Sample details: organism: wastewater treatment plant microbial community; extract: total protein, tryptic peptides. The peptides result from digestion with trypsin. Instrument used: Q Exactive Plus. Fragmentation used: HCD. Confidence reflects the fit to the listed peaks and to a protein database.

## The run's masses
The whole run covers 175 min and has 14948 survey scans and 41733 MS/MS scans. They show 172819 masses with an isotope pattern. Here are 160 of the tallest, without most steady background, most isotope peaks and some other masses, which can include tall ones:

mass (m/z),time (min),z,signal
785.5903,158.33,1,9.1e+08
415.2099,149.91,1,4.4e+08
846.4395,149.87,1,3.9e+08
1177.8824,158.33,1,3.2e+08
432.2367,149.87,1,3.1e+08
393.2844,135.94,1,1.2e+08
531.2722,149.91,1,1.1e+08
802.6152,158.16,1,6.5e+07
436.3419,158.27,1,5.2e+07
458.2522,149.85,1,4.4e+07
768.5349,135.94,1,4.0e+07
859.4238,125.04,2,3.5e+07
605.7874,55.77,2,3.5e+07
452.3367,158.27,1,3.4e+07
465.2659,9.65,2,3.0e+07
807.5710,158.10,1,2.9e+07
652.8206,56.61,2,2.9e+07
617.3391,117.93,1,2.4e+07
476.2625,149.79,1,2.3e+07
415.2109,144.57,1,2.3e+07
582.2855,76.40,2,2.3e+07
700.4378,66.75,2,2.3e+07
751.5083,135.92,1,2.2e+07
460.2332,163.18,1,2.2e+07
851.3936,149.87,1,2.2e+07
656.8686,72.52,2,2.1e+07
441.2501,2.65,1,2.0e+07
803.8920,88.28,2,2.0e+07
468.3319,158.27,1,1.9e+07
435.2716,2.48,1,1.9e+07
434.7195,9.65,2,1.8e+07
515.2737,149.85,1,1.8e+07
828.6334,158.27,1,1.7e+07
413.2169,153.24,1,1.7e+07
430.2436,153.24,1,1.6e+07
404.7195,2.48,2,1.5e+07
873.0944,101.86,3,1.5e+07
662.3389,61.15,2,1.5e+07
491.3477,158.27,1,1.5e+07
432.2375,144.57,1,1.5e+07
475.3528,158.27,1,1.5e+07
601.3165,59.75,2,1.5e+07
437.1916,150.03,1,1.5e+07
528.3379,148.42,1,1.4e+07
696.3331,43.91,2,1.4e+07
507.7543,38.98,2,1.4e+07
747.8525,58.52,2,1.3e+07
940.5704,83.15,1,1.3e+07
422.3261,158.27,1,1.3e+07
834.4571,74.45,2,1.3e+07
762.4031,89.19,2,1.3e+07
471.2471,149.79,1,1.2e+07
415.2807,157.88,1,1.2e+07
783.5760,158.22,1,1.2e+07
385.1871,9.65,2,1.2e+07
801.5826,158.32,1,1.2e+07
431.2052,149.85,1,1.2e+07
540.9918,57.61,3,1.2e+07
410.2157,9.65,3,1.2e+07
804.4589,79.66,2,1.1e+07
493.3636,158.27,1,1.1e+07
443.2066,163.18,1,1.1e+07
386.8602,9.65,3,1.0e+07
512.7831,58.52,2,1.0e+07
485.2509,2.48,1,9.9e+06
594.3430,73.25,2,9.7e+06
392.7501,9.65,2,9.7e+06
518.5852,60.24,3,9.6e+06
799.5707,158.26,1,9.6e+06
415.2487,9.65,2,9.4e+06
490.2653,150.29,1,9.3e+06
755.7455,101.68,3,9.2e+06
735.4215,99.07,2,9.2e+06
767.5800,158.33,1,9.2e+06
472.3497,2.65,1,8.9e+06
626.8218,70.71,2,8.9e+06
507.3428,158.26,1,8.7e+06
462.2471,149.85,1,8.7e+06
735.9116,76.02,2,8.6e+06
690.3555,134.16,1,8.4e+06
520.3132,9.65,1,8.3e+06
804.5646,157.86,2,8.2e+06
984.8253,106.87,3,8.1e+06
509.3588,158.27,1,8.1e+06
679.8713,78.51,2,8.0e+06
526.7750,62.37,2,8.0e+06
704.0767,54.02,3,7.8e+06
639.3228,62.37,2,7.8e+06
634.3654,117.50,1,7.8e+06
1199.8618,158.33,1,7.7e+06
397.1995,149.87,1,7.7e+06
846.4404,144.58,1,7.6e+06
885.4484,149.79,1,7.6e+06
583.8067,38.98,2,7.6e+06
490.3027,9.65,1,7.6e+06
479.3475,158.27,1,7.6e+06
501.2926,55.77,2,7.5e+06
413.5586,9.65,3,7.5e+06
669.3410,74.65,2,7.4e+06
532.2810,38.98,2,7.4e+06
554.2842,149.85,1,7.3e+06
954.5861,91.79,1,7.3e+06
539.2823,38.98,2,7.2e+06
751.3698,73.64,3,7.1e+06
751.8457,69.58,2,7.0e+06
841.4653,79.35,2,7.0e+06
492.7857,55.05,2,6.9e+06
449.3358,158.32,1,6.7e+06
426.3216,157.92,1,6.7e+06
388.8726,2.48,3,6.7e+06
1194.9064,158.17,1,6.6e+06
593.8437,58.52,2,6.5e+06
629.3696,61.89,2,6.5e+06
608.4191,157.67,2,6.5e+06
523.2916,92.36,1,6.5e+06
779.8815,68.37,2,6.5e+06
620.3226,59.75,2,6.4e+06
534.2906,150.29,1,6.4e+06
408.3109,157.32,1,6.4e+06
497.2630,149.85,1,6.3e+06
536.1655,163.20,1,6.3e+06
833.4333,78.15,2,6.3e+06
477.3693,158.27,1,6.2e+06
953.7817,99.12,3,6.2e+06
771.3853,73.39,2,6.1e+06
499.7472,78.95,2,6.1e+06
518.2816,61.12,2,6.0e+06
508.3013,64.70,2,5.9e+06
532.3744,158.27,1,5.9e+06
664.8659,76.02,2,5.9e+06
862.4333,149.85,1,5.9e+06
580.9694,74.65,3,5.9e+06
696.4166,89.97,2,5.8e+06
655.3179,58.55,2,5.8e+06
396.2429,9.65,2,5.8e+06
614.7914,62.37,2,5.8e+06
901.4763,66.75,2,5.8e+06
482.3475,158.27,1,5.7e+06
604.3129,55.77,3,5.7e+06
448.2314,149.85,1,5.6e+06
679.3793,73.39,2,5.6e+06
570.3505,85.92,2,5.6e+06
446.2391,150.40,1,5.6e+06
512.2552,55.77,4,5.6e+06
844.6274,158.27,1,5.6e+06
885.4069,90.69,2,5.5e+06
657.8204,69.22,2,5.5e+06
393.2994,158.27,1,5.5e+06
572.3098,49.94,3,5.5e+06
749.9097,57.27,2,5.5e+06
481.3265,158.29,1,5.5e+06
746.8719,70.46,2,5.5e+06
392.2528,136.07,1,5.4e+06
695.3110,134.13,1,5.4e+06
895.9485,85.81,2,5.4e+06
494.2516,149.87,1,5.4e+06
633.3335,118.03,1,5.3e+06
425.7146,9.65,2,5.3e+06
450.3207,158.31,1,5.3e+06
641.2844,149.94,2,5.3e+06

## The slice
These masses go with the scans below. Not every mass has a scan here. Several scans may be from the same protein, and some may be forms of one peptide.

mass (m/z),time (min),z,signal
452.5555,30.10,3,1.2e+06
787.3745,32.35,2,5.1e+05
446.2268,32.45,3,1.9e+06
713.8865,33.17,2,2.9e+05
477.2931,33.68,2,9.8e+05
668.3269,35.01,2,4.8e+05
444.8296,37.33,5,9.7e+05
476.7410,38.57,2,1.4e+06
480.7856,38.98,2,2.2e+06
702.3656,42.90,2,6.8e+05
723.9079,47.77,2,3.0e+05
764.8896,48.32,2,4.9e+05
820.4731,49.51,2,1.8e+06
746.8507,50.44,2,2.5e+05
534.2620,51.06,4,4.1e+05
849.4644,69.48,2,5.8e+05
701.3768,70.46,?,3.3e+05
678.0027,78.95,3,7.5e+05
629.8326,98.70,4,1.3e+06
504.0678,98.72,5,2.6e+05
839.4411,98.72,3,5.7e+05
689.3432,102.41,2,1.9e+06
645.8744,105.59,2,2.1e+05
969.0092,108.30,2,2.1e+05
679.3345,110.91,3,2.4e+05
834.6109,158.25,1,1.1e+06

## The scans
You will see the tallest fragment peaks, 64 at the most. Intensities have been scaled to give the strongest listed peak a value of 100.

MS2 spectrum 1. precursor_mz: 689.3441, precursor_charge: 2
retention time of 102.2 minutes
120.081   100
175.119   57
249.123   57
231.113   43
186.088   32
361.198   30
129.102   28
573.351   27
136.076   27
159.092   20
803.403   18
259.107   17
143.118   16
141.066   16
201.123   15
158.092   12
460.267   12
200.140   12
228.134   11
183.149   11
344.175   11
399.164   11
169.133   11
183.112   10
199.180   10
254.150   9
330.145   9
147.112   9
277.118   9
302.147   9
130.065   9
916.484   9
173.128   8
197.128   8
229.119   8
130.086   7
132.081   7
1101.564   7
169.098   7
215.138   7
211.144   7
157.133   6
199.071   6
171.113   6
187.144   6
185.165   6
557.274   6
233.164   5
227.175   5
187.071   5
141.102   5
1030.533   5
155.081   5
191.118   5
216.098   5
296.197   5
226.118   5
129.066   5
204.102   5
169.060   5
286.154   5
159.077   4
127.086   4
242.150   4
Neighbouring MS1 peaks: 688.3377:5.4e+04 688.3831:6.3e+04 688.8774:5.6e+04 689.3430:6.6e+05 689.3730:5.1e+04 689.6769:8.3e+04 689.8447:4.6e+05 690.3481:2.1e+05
ID: EFANLDDLVWR, probability 99%
From: Superoxide dismutase (BN381_90101, R4Z5N3, Candidatus Neomicrothrix)
Peak annotations: imm. F 120.081, y(1) 175.119, a(2) 249.123, int. AN 186.088, y(2) 361.198, y(4) 573.351, imm. W 159.092, y(6) 803.403, b(2)-18 259.107, int. LD-28 201.123, y(1)-17 158.092, y(3) 460.267, int. NL-28 200.140, int. NL 228.134, y(2)-17 344.175, b(3)-18 330.145, b(2) 277.118, y(7) 916.484, int. LD 229.119, y(9) 1101.564, b(5)-18 557.274, y(8) 1030.533, int. VW 286.154

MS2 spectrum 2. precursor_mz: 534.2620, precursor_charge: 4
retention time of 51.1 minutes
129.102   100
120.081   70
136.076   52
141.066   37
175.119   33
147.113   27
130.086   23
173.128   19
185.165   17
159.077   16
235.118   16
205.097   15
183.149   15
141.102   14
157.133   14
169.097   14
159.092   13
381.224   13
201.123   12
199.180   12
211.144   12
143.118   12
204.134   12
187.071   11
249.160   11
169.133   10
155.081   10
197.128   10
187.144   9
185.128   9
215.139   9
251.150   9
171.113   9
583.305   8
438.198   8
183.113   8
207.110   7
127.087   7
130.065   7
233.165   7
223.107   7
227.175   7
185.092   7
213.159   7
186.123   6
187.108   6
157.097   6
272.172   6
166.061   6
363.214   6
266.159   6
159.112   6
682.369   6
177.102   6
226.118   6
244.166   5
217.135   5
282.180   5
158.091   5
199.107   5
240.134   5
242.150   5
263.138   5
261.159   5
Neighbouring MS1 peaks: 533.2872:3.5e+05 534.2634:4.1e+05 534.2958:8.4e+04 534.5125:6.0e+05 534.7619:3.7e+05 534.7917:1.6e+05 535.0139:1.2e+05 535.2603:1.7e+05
ID: ADMKPGPADGFDIHVMAPHK, probability 90%
From: DUF1264 domain-containing protein (NSPZN2_11563, A0ABM8QW35, Nitrospira defluvii)
Peak annotations: y(1)-18 129.102, imm. F 120.081, y(1) 147.113, y(1)-17 130.086, a(2) 159.077, y(3) 381.224, b(2) 187.071, y(5) 583.305, int. PGPAD 438.198, y(3)-18 363.214, y(2)-18 266.159, y(6) 682.369, int. GPA 226.118

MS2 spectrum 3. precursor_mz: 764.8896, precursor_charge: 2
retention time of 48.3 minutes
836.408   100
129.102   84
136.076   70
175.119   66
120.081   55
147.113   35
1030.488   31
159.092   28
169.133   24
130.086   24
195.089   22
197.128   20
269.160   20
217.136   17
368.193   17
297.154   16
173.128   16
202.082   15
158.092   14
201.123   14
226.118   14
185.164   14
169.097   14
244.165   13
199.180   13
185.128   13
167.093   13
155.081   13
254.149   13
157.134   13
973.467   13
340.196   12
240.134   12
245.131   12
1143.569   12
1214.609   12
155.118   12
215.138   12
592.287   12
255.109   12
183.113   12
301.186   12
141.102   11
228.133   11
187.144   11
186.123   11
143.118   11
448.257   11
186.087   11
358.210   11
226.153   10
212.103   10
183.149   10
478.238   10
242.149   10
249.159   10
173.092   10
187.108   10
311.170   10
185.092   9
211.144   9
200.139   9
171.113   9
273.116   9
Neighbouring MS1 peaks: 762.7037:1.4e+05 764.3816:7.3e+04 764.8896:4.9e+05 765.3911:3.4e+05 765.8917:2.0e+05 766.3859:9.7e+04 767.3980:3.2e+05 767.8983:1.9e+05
ID: GGSIALGHPFGMTGAR, probability 99%
From: Thiolase (BN381_90096, R4Z5M9, Candidatus Neomicrothrix)
Peak annotations: y(8) 836.408, y(1) 175.119, imm. F 120.081, y(10) 1030.488, b(5)-18 368.193, b(4)-18 297.154, b(3) 202.082, y(1)-17 158.092, y(9) 973.467, y(11) 1143.569, y(12) 1214.609, y(6) 592.287, int. ALG 242.149

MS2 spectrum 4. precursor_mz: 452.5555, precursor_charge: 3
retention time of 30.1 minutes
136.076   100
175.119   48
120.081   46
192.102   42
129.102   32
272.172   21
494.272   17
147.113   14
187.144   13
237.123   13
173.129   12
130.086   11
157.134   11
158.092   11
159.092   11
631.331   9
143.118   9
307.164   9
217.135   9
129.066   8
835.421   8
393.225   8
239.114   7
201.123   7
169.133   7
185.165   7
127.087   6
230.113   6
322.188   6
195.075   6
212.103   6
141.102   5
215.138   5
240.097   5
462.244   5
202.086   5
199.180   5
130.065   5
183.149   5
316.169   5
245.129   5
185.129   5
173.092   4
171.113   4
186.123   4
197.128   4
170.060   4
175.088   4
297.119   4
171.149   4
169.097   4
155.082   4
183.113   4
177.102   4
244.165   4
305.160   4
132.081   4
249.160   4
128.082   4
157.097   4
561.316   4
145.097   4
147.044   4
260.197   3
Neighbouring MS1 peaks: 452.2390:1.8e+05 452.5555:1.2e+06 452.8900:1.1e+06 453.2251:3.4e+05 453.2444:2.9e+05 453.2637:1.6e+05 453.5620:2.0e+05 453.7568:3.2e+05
ID: YTQQGFHTAFR, probability 75%
Peak annotations: imm. Y 136.076, y(1) 175.119, imm. F 120.081, y(4) 494.272, a(2) 237.123, y(1)-17 158.092, y(5) 631.331, y(5)-18(2+) 307.164, y(7) 835.421, y(3) 393.225, int. HT 239.114, int. TQ 230.113, y(2) 322.188, int. TQ-18 212.103, y(5)(2+) 316.169, int. TA 173.092, int. TA-18 155.082, y(2)-17 305.160, int. TA-28 145.097

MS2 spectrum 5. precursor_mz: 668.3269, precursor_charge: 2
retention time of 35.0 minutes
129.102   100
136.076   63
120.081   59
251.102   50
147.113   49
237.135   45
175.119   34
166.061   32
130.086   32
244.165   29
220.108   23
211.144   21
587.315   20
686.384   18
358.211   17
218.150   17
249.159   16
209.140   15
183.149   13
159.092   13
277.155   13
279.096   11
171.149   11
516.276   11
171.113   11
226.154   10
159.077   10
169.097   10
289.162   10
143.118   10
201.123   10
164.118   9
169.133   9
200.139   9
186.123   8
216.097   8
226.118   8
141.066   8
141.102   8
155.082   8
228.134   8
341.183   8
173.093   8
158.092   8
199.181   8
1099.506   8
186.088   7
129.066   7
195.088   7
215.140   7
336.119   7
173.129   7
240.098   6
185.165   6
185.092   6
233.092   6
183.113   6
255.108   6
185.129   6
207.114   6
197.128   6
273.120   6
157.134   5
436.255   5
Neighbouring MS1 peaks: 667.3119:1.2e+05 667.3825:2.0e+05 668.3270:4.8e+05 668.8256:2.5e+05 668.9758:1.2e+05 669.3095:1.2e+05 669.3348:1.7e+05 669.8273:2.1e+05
ID: DYGTNVVAGTNPK, probability 90%
From: Succinate--CoA ligase [ADP-forming] subunit alpha (sucD, R4YWU6, Candidatus Neomicrothrix)
Peak annotations: y(1)-18 129.102, imm. Y 136.076, a(2) 251.102, y(1) 147.113, y(1)-17 130.086, y(2) 244.165, y(6) 587.315, y(7) 686.384, y(3) 358.211, b(2) 279.096, y(5) 516.276, y(2)-18 226.154, int. VAG 228.134, y(3)-17 341.183, b(3) 336.119, int. GTN-18 255.108, int. GTN 273.120

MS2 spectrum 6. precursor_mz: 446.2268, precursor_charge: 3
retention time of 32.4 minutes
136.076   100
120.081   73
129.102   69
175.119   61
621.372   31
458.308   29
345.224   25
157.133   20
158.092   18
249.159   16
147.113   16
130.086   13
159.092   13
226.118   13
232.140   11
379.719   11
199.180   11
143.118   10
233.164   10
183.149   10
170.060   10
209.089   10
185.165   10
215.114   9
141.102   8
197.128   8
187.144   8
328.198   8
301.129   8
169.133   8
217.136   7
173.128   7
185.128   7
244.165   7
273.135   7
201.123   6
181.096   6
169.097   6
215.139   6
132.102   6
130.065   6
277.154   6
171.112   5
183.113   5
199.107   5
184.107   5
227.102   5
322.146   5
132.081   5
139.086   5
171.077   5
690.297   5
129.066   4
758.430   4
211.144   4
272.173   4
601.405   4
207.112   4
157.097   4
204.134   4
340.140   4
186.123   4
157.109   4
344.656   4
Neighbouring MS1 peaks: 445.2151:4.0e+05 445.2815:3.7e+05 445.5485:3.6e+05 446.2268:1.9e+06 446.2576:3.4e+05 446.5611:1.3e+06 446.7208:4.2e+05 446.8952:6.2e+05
ID: DKDGYHYILGR, probability 95%
From: Acetyl-coenzyme A synthetase (acs, A0A080M3L4, Candidatus Accumulibacter)
Peak annotations: imm. Y 136.076, y(1) 175.119, y(5) 621.372, y(4) 458.308, y(3) 345.224, y(1)-17 158.092, int. YI-28 249.159, b(2)-18 226.118, y(2) 232.140, y(6)(2+) 379.719, int. LG-28 143.118, y(2)-17 215.114, y(3)-17 328.198, int. YH 301.129, int. YH-28 273.135, int. YI 277.154, int. LG 171.112, b(2)-17 227.102, b(3)-18(2+) 171.077, y(6) 758.430, y(1)-18 157.109

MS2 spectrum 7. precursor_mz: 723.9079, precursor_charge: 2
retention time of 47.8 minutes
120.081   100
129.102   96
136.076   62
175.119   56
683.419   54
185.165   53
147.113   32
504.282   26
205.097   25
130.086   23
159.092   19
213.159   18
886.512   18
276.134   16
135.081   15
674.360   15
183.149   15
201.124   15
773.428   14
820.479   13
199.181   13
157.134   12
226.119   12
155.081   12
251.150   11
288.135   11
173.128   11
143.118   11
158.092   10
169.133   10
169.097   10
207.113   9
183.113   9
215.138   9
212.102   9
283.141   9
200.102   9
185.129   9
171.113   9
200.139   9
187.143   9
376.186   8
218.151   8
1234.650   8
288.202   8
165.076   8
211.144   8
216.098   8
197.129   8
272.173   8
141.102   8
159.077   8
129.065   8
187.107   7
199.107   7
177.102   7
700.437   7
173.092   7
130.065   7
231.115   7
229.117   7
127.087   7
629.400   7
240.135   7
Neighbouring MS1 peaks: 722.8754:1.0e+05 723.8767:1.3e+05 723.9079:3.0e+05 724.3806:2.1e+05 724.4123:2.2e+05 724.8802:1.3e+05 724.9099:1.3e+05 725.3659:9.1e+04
ID: KFDAVIVGAGGSGLR, probability 90%
From: Succinate dehydrogenase flavoprotein subunit (ACCUM_3366, A0A5S4F8V9, Candidatus Accumulibacter)
Peak annotations: imm. F 120.081, y(1) 175.119, y(10) 886.512, y(8) 674.360, y(9) 773.428, y(1)-17 158.092, y(2) 288.202

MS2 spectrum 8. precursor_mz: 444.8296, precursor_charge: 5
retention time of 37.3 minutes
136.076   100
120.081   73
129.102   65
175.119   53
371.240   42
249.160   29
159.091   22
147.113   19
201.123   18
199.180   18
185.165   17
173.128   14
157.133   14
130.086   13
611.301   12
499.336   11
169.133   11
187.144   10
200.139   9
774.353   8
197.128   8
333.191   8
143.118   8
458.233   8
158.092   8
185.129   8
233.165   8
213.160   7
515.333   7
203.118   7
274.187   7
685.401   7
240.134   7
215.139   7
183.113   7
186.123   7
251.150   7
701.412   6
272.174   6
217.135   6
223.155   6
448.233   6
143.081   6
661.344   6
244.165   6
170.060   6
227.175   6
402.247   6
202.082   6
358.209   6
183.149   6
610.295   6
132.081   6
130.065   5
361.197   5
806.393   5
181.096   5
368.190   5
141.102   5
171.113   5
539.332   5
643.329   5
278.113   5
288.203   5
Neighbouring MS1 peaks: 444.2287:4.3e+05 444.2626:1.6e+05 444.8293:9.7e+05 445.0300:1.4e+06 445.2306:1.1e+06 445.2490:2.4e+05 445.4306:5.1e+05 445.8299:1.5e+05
ID: IYQRPFGGHMSNFGEKPVR, probability 90%
From: Succinate dehydrogenase flavoprotein subunit (ACCUM_3366, A0A5S4F8V9, Candidatus Accumulibacter)
Peak annotations: imm. Y 136.076, imm. F 120.081, y(1) 175.119, y(3) 371.240, a(2) 249.160, y(4) 499.336, int. PV-28 169.133, int. PV 197.128, y(1)-17 158.092, y(2) 274.187, y(6) 685.401, y(3)(2+) 186.123, int. YQR 448.233, int. SN 202.082

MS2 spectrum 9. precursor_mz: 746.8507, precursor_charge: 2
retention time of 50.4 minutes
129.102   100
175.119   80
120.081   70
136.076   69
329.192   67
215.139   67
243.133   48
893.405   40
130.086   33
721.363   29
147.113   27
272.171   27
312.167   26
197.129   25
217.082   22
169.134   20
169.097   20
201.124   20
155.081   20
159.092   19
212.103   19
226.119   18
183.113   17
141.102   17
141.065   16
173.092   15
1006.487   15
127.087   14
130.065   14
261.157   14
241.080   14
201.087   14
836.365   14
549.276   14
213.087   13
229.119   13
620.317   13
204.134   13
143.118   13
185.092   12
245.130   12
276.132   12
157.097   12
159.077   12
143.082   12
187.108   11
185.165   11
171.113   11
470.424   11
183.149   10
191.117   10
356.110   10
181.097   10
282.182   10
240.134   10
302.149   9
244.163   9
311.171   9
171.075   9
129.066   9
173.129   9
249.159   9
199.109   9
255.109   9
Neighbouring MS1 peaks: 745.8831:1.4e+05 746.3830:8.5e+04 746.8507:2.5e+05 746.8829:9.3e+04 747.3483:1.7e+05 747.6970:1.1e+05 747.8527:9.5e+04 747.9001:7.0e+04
ID: IEEDLGDTAGYPGR, probability 99%
From: Enolase (eno, A0A6A7RYX5, Candidatus Accumulibacter)
Peak annotations: y(1) 175.119, imm. Y 136.076, y(3) 329.192, a(2) 215.139, b(2) 243.133, y(9) 893.405, y(7) 721.363, y(3)-17 312.167, y(10) 1006.487, y(5) 549.276, y(6) 620.317

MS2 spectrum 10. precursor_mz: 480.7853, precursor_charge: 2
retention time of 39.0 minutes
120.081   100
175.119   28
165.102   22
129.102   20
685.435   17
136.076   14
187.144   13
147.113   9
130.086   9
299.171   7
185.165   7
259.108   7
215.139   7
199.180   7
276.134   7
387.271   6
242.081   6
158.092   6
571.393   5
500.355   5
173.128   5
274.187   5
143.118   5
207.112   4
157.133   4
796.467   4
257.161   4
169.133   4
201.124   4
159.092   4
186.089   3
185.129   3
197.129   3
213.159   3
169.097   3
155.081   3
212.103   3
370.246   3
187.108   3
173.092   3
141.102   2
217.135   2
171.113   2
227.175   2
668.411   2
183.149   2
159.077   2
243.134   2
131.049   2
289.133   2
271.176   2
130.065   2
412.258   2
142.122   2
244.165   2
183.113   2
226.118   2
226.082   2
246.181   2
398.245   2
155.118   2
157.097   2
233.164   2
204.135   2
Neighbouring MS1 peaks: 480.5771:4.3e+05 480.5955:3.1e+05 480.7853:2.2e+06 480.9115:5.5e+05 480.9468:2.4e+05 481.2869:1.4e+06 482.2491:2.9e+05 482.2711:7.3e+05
ID: FQNALLVR, probability 75% / FQNALIVR, probability 20%
From: Albumin (ALB, P02768, Homo sapiens), a common contaminant
Peak annotations under the best match: imm. F 120.081, y(1) 175.119, y(6) 685.435, int. NAL 299.171, int. LV-28 185.165, b(2)-17 259.108, int. LL-28 199.180, b(2) 276.134, y(3) 387.271, y(1)-17 158.092, y(5) 571.393, y(4) 500.355, y(2) 274.187, int. AL-28 157.133, y(7)-17 796.467, y(2)-17 257.161, int. NA 186.089, int. AL 185.129, int. LV 213.159, y(3)-17 370.246, int. LL 227.175, y(6)-17 668.411, int. NALL 412.258

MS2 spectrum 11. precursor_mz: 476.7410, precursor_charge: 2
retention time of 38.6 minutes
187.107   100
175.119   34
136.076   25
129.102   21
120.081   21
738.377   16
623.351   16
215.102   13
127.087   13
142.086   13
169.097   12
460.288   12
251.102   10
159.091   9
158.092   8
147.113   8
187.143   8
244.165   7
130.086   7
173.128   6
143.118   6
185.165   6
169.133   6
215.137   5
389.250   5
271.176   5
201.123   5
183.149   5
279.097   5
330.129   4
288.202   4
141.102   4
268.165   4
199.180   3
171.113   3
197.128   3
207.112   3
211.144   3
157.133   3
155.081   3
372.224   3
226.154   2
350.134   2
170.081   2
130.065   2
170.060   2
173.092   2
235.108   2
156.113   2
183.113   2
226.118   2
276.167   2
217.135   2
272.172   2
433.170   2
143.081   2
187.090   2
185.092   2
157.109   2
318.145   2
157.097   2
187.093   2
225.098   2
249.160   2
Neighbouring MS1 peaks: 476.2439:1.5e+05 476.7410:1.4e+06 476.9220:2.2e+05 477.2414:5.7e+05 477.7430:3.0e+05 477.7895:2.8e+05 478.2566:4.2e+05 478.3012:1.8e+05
ID: DVDYATLR, probability 98%
From: Acetyl-coenzyme A synthetase (acs, A0A080M3L4, Candidatus Accumulibacter)
Peak annotations: a(2) 187.107, y(1) 175.119, imm. Y 136.076, y(6) 738.377, y(5) 623.351, b(2) 215.102, y(4) 460.288, int. DY-28 251.102, y(1)-17 158.092, int. TL-28 187.143, int. TL 215.137, y(3) 389.250, y(2)-17 271.176, int. DY 279.097, b(3) 330.129, y(2) 288.202, int. TL-18 197.128, int. YA-28 207.112, int. AT-18 155.081, y(3)-17 372.224, int. DYA 350.134, int. AT 173.092, int. YA 235.108, y(1)-18 157.109

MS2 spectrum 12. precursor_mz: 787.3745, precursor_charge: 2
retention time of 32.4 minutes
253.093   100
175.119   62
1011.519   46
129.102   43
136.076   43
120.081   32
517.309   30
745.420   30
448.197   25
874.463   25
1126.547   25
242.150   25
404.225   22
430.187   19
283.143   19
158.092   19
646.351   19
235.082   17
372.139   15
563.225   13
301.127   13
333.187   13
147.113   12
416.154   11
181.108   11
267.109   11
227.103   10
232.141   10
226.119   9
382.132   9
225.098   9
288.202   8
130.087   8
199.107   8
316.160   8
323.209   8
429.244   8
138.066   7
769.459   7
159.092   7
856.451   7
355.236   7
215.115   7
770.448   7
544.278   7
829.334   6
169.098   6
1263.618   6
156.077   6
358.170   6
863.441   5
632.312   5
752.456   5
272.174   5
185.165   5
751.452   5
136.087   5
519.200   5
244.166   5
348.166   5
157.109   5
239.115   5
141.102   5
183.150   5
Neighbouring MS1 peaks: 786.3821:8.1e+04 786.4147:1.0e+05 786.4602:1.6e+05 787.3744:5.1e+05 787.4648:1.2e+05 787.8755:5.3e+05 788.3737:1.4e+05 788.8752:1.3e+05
ID: FYHDHEVEIATGR, probability 99%
From: DUF1264 domain-containing protein (NSPZN2_11563, A0ABM8QW35, Nitrospira defluvii)
Peak annotations: int. HD 253.093, y(1) 175.119, y(9) 1011.519, imm. Y 136.076, imm. F 120.081, y(5) 517.309, y(7) 745.420, b(3) 448.197, y(8) 874.463, y(10) 1126.547, y(4) 404.225, b(3)-18 430.187, a(2) 283.143, y(1)-17 158.092, y(6) 646.351, b(4) 563.225, int. YH 301.127, y(3) 333.187, int. YHD 416.154, int. HE 267.109, y(2) 232.141, int. DHE 382.132, int. HD-28 225.098, y(3)-17 316.160, y(8)-18 856.451, y(2)-17 215.115, b(6) 829.334, y(11) 1263.618, y(11)(2+) 632.312, y(1)-18 157.109, int. HE-28 239.115

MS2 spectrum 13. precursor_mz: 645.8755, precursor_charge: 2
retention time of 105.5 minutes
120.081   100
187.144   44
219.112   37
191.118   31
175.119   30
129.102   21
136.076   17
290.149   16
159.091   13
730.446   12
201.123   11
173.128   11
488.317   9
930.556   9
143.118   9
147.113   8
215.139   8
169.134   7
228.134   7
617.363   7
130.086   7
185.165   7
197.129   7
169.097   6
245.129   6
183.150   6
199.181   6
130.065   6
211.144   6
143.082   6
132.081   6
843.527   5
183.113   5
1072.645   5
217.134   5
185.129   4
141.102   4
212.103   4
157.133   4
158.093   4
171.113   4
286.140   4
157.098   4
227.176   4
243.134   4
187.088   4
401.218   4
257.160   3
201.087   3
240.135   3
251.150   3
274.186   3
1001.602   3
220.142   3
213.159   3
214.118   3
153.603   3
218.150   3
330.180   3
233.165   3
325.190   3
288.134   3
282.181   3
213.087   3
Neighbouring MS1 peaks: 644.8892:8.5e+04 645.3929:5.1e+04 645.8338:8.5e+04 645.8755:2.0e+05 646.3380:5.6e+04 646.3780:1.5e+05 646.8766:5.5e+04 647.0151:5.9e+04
ID: FAAASILETLVR, probability 99%
From: Acetyl-coenzyme A synthetase (ACCUM_2200, A0A5S4ERJ8, Candidatus Accumulibacter)
Peak annotations: imm. F 120.081, int. TL-28 187.144, b(2) 219.112, a(2) 191.118, y(1) 175.119, b(3) 290.149, y(6) 730.446, int. SI 201.123, int. SI-28 173.128, y(4) 488.317, y(8) 930.556, int. TL 215.139, y(5) 617.363, int. LV-28 185.165, int. TL-18 197.129, int. IL-28 199.181, int. AA 143.082, y(7) 843.527, int. SI-18 183.113, y(10) 1072.645, y(1)-17 158.093, int. IL 227.176, int. LE 243.134, y(2)-17 257.160, y(2) 274.186, y(9) 1001.602, int. LV 213.159, int. AAA 214.118

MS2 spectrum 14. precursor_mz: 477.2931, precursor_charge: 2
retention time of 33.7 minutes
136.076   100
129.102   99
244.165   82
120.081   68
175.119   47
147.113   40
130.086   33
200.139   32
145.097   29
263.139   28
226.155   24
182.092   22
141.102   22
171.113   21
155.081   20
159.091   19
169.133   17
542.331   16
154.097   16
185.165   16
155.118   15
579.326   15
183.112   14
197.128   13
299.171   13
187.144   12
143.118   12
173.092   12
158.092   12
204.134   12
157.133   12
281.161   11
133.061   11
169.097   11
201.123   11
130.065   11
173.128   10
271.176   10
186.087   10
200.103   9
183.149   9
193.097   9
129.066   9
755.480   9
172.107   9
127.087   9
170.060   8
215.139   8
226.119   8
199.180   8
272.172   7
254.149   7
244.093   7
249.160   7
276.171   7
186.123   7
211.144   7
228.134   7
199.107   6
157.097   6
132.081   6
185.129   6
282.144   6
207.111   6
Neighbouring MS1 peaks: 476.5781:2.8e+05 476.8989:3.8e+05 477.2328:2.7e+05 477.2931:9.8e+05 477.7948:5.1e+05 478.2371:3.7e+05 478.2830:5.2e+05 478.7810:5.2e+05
ID: QAVLGAGLPK, probability 99%
From: Acetyl-CoA acetyltransferase (thlA, A0A080LR27, Candidatus Accumulibacter)
Peak annotations: y(1)-18 129.102, y(2) 244.165, y(1) 147.113, y(1)-17 130.086, y(2)-18 226.155, b(2)-18 182.092, y(6) 542.331, b(7)-18 579.326, b(3) 299.171, b(3)-18 281.161, a(3) 271.176, int. GAG 186.087, b(2) 200.103, a(2) 172.107, b(3)-17 282.144

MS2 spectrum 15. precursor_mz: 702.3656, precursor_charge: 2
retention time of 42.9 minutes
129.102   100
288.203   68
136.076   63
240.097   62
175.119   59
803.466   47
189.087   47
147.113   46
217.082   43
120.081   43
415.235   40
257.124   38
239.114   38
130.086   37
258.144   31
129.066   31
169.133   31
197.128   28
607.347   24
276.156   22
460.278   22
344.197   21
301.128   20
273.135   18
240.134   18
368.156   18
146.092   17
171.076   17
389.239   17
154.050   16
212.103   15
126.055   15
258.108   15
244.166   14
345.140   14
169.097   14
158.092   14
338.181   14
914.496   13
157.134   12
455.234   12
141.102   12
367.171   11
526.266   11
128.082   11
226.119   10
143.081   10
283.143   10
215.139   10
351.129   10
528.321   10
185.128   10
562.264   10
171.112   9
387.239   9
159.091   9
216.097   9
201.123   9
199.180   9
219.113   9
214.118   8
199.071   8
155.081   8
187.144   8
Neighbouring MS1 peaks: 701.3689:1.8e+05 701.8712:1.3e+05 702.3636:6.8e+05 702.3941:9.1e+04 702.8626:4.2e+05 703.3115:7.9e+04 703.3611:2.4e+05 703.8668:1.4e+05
ID: SEQQQPVFAIEK, probability 98%
From: Protein-export protein SecB (secB, A0A285BW54, Nitrosomonas ureae)
Peak annotations: y(1)-18 129.102, y(7) 803.466, a(2) 189.087, y(1) 147.113, b(2) 217.082, imm. F 120.081, int. PVFA 415.235, y(1)-17 130.086, y(2)-18 258.144, y(5) 607.347, y(2) 276.156, y(4) 460.278, int. PVF 344.197, y(3) 389.239, b(3) 345.140, y(8)-17 914.496, int. PVFAI 528.321, b(2)-18 199.071

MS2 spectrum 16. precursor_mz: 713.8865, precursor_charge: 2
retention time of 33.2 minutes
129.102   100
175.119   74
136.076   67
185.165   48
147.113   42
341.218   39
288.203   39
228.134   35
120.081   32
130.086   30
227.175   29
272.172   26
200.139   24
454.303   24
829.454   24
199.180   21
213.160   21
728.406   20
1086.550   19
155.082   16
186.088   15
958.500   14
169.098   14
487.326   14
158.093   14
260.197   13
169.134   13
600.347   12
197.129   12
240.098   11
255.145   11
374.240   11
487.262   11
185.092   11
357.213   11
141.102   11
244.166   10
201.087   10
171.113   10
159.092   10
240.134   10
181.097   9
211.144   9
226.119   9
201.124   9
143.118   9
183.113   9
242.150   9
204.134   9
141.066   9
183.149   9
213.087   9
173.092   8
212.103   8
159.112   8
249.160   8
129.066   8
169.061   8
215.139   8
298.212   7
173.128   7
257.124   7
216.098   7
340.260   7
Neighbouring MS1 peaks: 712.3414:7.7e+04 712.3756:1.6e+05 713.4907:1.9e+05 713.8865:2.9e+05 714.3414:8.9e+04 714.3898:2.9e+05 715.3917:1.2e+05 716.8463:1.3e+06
ID: LVQGAETGAITNPR, probability 99%
From: Dihydroxy-acid dehydratase (ilvD, R4Z228, Candidatus Neomicrothrix)
Peak annotations: y(1) 175.119, a(2) 185.165, b(3) 341.218, y(2) 272.172, y(8) 829.454, b(2) 213.160, y(7) 728.406, y(11) 1086.550, y(9) 958.500, y(1)-17 158.093, y(5) 600.347, y(2)-17 255.145, y(4) 487.262, int. GAI 242.150, int. QGA 257.124

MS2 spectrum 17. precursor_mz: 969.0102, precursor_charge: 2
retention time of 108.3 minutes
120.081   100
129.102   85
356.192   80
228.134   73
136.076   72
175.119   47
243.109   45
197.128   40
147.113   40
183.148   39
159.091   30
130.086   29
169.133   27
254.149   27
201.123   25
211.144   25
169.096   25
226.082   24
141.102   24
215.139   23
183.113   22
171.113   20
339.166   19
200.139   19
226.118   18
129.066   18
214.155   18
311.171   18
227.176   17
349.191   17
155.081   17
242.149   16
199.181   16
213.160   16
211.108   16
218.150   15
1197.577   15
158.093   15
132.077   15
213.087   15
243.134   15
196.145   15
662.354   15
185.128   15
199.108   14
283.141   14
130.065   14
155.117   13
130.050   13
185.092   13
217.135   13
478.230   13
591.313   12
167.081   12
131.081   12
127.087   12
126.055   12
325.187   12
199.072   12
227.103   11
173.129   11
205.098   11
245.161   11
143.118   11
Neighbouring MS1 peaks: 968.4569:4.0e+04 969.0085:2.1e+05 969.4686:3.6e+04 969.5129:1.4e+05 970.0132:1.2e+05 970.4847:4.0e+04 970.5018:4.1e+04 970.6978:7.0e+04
ID: INQIGTLSETFAAIEMAK, probability 99%
From: Enolase (eno, A0A6A7RYX5, Candidatus Accumulibacter)
Peak annotations: imm. F 120.081, y(1)-18 129.102, b(3) 356.192, b(2) 228.134, y(1) 147.113, y(1)-17 130.086, y(2)-17 201.123, b(3)-17 339.166, a(2) 200.139, y(3) 349.191, b(2)-17 211.108, y(2) 218.150, y(11) 1197.577, y(6) 662.354, y(4) 478.230, y(5) 591.313

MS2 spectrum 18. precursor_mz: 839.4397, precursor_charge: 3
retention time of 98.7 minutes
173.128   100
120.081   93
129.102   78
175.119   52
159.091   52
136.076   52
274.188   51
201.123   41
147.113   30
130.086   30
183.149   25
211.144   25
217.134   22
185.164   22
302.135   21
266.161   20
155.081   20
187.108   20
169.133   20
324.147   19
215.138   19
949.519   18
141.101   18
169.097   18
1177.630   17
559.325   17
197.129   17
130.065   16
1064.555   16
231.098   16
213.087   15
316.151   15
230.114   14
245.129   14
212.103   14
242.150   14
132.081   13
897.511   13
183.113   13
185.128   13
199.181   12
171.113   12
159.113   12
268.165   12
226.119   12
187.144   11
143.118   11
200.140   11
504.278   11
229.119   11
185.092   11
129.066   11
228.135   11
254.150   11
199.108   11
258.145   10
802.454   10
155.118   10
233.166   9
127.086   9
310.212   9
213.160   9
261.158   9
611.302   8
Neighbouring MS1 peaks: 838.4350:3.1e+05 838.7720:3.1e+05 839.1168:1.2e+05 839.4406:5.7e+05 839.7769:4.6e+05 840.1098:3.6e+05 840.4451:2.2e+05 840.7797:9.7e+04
ID: SIDWHKPFTQVLDFSRPPFAK, probability 90%
From: Acetyl-coenzyme A synthetase (acs, A0A080M3L4, Candidatus Accumulibacter)
Peak annotations: a(2) 173.128, imm. F 120.081, y(1)-18 129.102, imm. W 159.091, b(2) 201.123, y(1) 147.113, y(1)-17 130.086, y(8) 949.519, y(10) 1177.630, y(5) 559.325, y(9) 1064.555, b(3) 316.151, y(3)(2+) 183.113, y(2)-18 200.140, y(7) 802.454

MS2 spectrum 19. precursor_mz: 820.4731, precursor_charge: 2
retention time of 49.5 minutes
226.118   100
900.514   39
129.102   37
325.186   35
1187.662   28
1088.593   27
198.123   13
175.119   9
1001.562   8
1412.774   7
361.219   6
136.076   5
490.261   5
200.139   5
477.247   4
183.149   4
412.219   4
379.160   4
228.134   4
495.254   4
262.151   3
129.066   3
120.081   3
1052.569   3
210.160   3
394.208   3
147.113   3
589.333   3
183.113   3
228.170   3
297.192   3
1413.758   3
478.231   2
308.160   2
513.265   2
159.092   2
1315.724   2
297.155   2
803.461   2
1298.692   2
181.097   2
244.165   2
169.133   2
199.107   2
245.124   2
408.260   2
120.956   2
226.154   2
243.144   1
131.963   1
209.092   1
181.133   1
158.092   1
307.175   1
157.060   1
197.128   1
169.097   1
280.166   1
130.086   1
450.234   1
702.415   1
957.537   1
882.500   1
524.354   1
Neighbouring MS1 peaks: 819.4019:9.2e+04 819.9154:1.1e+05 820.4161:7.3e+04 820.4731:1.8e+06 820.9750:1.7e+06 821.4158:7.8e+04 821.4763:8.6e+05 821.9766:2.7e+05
ID: KVPQVSTPTLVEVSR, probability 99%
From: Albumin (ALB, P02768, Homo sapiens), a common contaminant
Peak annotations: y(8) 900.514, int. VPQ 325.186, y(11) 1187.662, y(10) 1088.593, y(1) 175.119, y(9) 1001.562, y(13) 1412.774, y(3) 361.219, y(4) 490.261, int. PQVS 412.219, y(2) 262.151, b(2)-18 210.160, y(5) 589.333, b(2) 228.170, int. PQVST 513.265, y(12) 1315.724, y(7) 803.461, y(12)-17 1298.692, y(2)-17 245.124, y(1)-17 158.092, y(6) 702.415, y(8)-18 882.500

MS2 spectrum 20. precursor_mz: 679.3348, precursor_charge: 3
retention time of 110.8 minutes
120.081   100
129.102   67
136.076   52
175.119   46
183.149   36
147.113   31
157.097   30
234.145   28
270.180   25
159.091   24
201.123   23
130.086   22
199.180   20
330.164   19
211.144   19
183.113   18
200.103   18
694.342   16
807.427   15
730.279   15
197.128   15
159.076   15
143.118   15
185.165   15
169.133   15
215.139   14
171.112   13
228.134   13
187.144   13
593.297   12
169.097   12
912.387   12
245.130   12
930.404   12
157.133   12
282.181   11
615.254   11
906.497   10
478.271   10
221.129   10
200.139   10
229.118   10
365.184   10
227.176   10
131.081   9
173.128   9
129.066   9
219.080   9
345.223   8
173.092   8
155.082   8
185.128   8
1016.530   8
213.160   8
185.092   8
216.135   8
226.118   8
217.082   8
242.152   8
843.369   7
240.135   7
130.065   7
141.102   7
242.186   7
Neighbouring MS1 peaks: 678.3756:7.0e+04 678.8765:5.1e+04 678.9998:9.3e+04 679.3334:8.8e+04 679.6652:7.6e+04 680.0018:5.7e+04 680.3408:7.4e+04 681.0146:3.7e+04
ID: DMRPDDLSAQVLTDLMSK picked at isotope +1, probability 99%
From: Thiolase (BN381_90096, R4Z5M9, Candidatus Neomicrothrix)
Peak annotations: y(1)-18 129.102, y(1) 147.113, y(2) 234.145, y(1)-17 130.086, int. LTD 330.164, y(6) 694.342, y(7) 807.427, b(6) 730.279, y(5) 593.297, b(8)-18 912.387, b(8) 930.404, b(5) 615.254, y(8) 906.497, y(4) 478.271, y(3) 365.184, a(2) 219.080, y(9)-18 1016.530, y(2)-18 216.135, b(7) 843.369

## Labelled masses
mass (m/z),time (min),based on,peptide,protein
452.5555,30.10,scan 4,YTQQGFHTAFR (uncertain),-
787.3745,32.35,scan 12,FYHDHEVEIATGR,DUF1264 domain-containing protein (A0ABM8QW35)
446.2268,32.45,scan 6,DKDGYHYILGR,acs
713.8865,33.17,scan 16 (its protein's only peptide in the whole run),LVQGAETGAITNPR,ilvD (rests on one peptide)
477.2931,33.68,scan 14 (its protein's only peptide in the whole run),QAVLGAGLPK,thlA (rests on one peptide)
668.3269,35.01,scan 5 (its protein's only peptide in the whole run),DYGTNVVAGTNPK,sucD (rests on one peptide)
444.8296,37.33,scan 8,IYQRPFGGHMSNFGEKPVR,Succinate dehydrogenase flavoprotein subunit (A0A5S4F8V9)
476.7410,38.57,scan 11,DVDYATLR,acs
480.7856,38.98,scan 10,FQNALLVR (I or L uncertain),"ALB of Homo sapiens, a contaminant"
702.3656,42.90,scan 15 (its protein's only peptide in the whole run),SEQQQPVFAIEK,secB (rests on one peptide)
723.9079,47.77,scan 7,KFDAVIVGAGGSGLR,Succinate dehydrogenase flavoprotein subunit (A0A5S4F8V9)
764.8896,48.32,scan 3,GGSIALGHPFGMTGAR,Thiolase (R4Z5M9)
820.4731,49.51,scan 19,KVPQVSTPTLVEVSR,"ALB of Homo sapiens, a contaminant"
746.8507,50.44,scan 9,IEEDLGDTAGYPGR,eno
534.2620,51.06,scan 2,ADMKPGPADGFDIHVMAPHK,DUF1264 domain-containing protein (A0ABM8QW35)
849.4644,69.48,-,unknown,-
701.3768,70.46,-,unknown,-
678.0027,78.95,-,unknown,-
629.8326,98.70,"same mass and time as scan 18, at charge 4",SIDWHKPFTQVLDFSRPPFAK,acs
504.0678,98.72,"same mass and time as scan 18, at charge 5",SIDWHKPFTQVLDFSRPPFAK,acs
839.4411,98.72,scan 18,SIDWHKPFTQVLDFSRPPFAK,acs
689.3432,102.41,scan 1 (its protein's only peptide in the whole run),EFANLDDLVWR,Superoxide dismutase (R4Z5N3) (rests on one peptide)
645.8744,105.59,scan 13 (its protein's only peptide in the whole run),FAAASILETLVR,Acetyl-coenzyme A synthetase (A0A5S4ERJ8) (rests on one peptide)
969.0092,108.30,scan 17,INQIGTLSETFAAIEMAK,eno
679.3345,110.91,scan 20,DMRPDDLSAQVLTDLMSK picked at isotope +1,Thiolase (R4Z5M9)
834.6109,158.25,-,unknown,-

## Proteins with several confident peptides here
- Scans 2 and 12: 2 peptides of DUF1264 domain-containing protein (NSPZN2_11563, A0ABM8QW35, Nitrospira defluvii). These scans cover residues 24-43 and 103-115 of its 168 residues.
- Scans 3 and 20: 2 peptides of Thiolase (BN381_90096, R4Z5M9, Candidatus Neomicrothrix). These scans cover residues 24-41 and 348-363 of its 400 residues.
- Scans 6, 11 and 18: 3 peptides of Acetyl-coenzyme A synthetase (acs, A0A080M3L4, Candidatus Accumulibacter). These scans cover residues 25-45, 147-154 and 421-431 of its 568 residues.
- Scans 7 and 8: 2 peptides of Succinate dehydrogenase flavoprotein subunit (ACCUM_3366, A0A5S4F8V9, Candidatus Accumulibacter). These scans cover residues 10-24 and 117-135 of its 594 residues.
- Scans 9 and 17: 2 peptides of Enolase (eno, A0A6A7RYX5, Candidatus Accumulibacter). These scans cover residues 338-355 and 407-420 of its 427 residues.
- Scans 10 and 19: 2 peptides of Albumin (ALB, P02768, Homo sapiens), a common contaminant. These scans cover residues 427-434 and 438-452 of its 609 residues.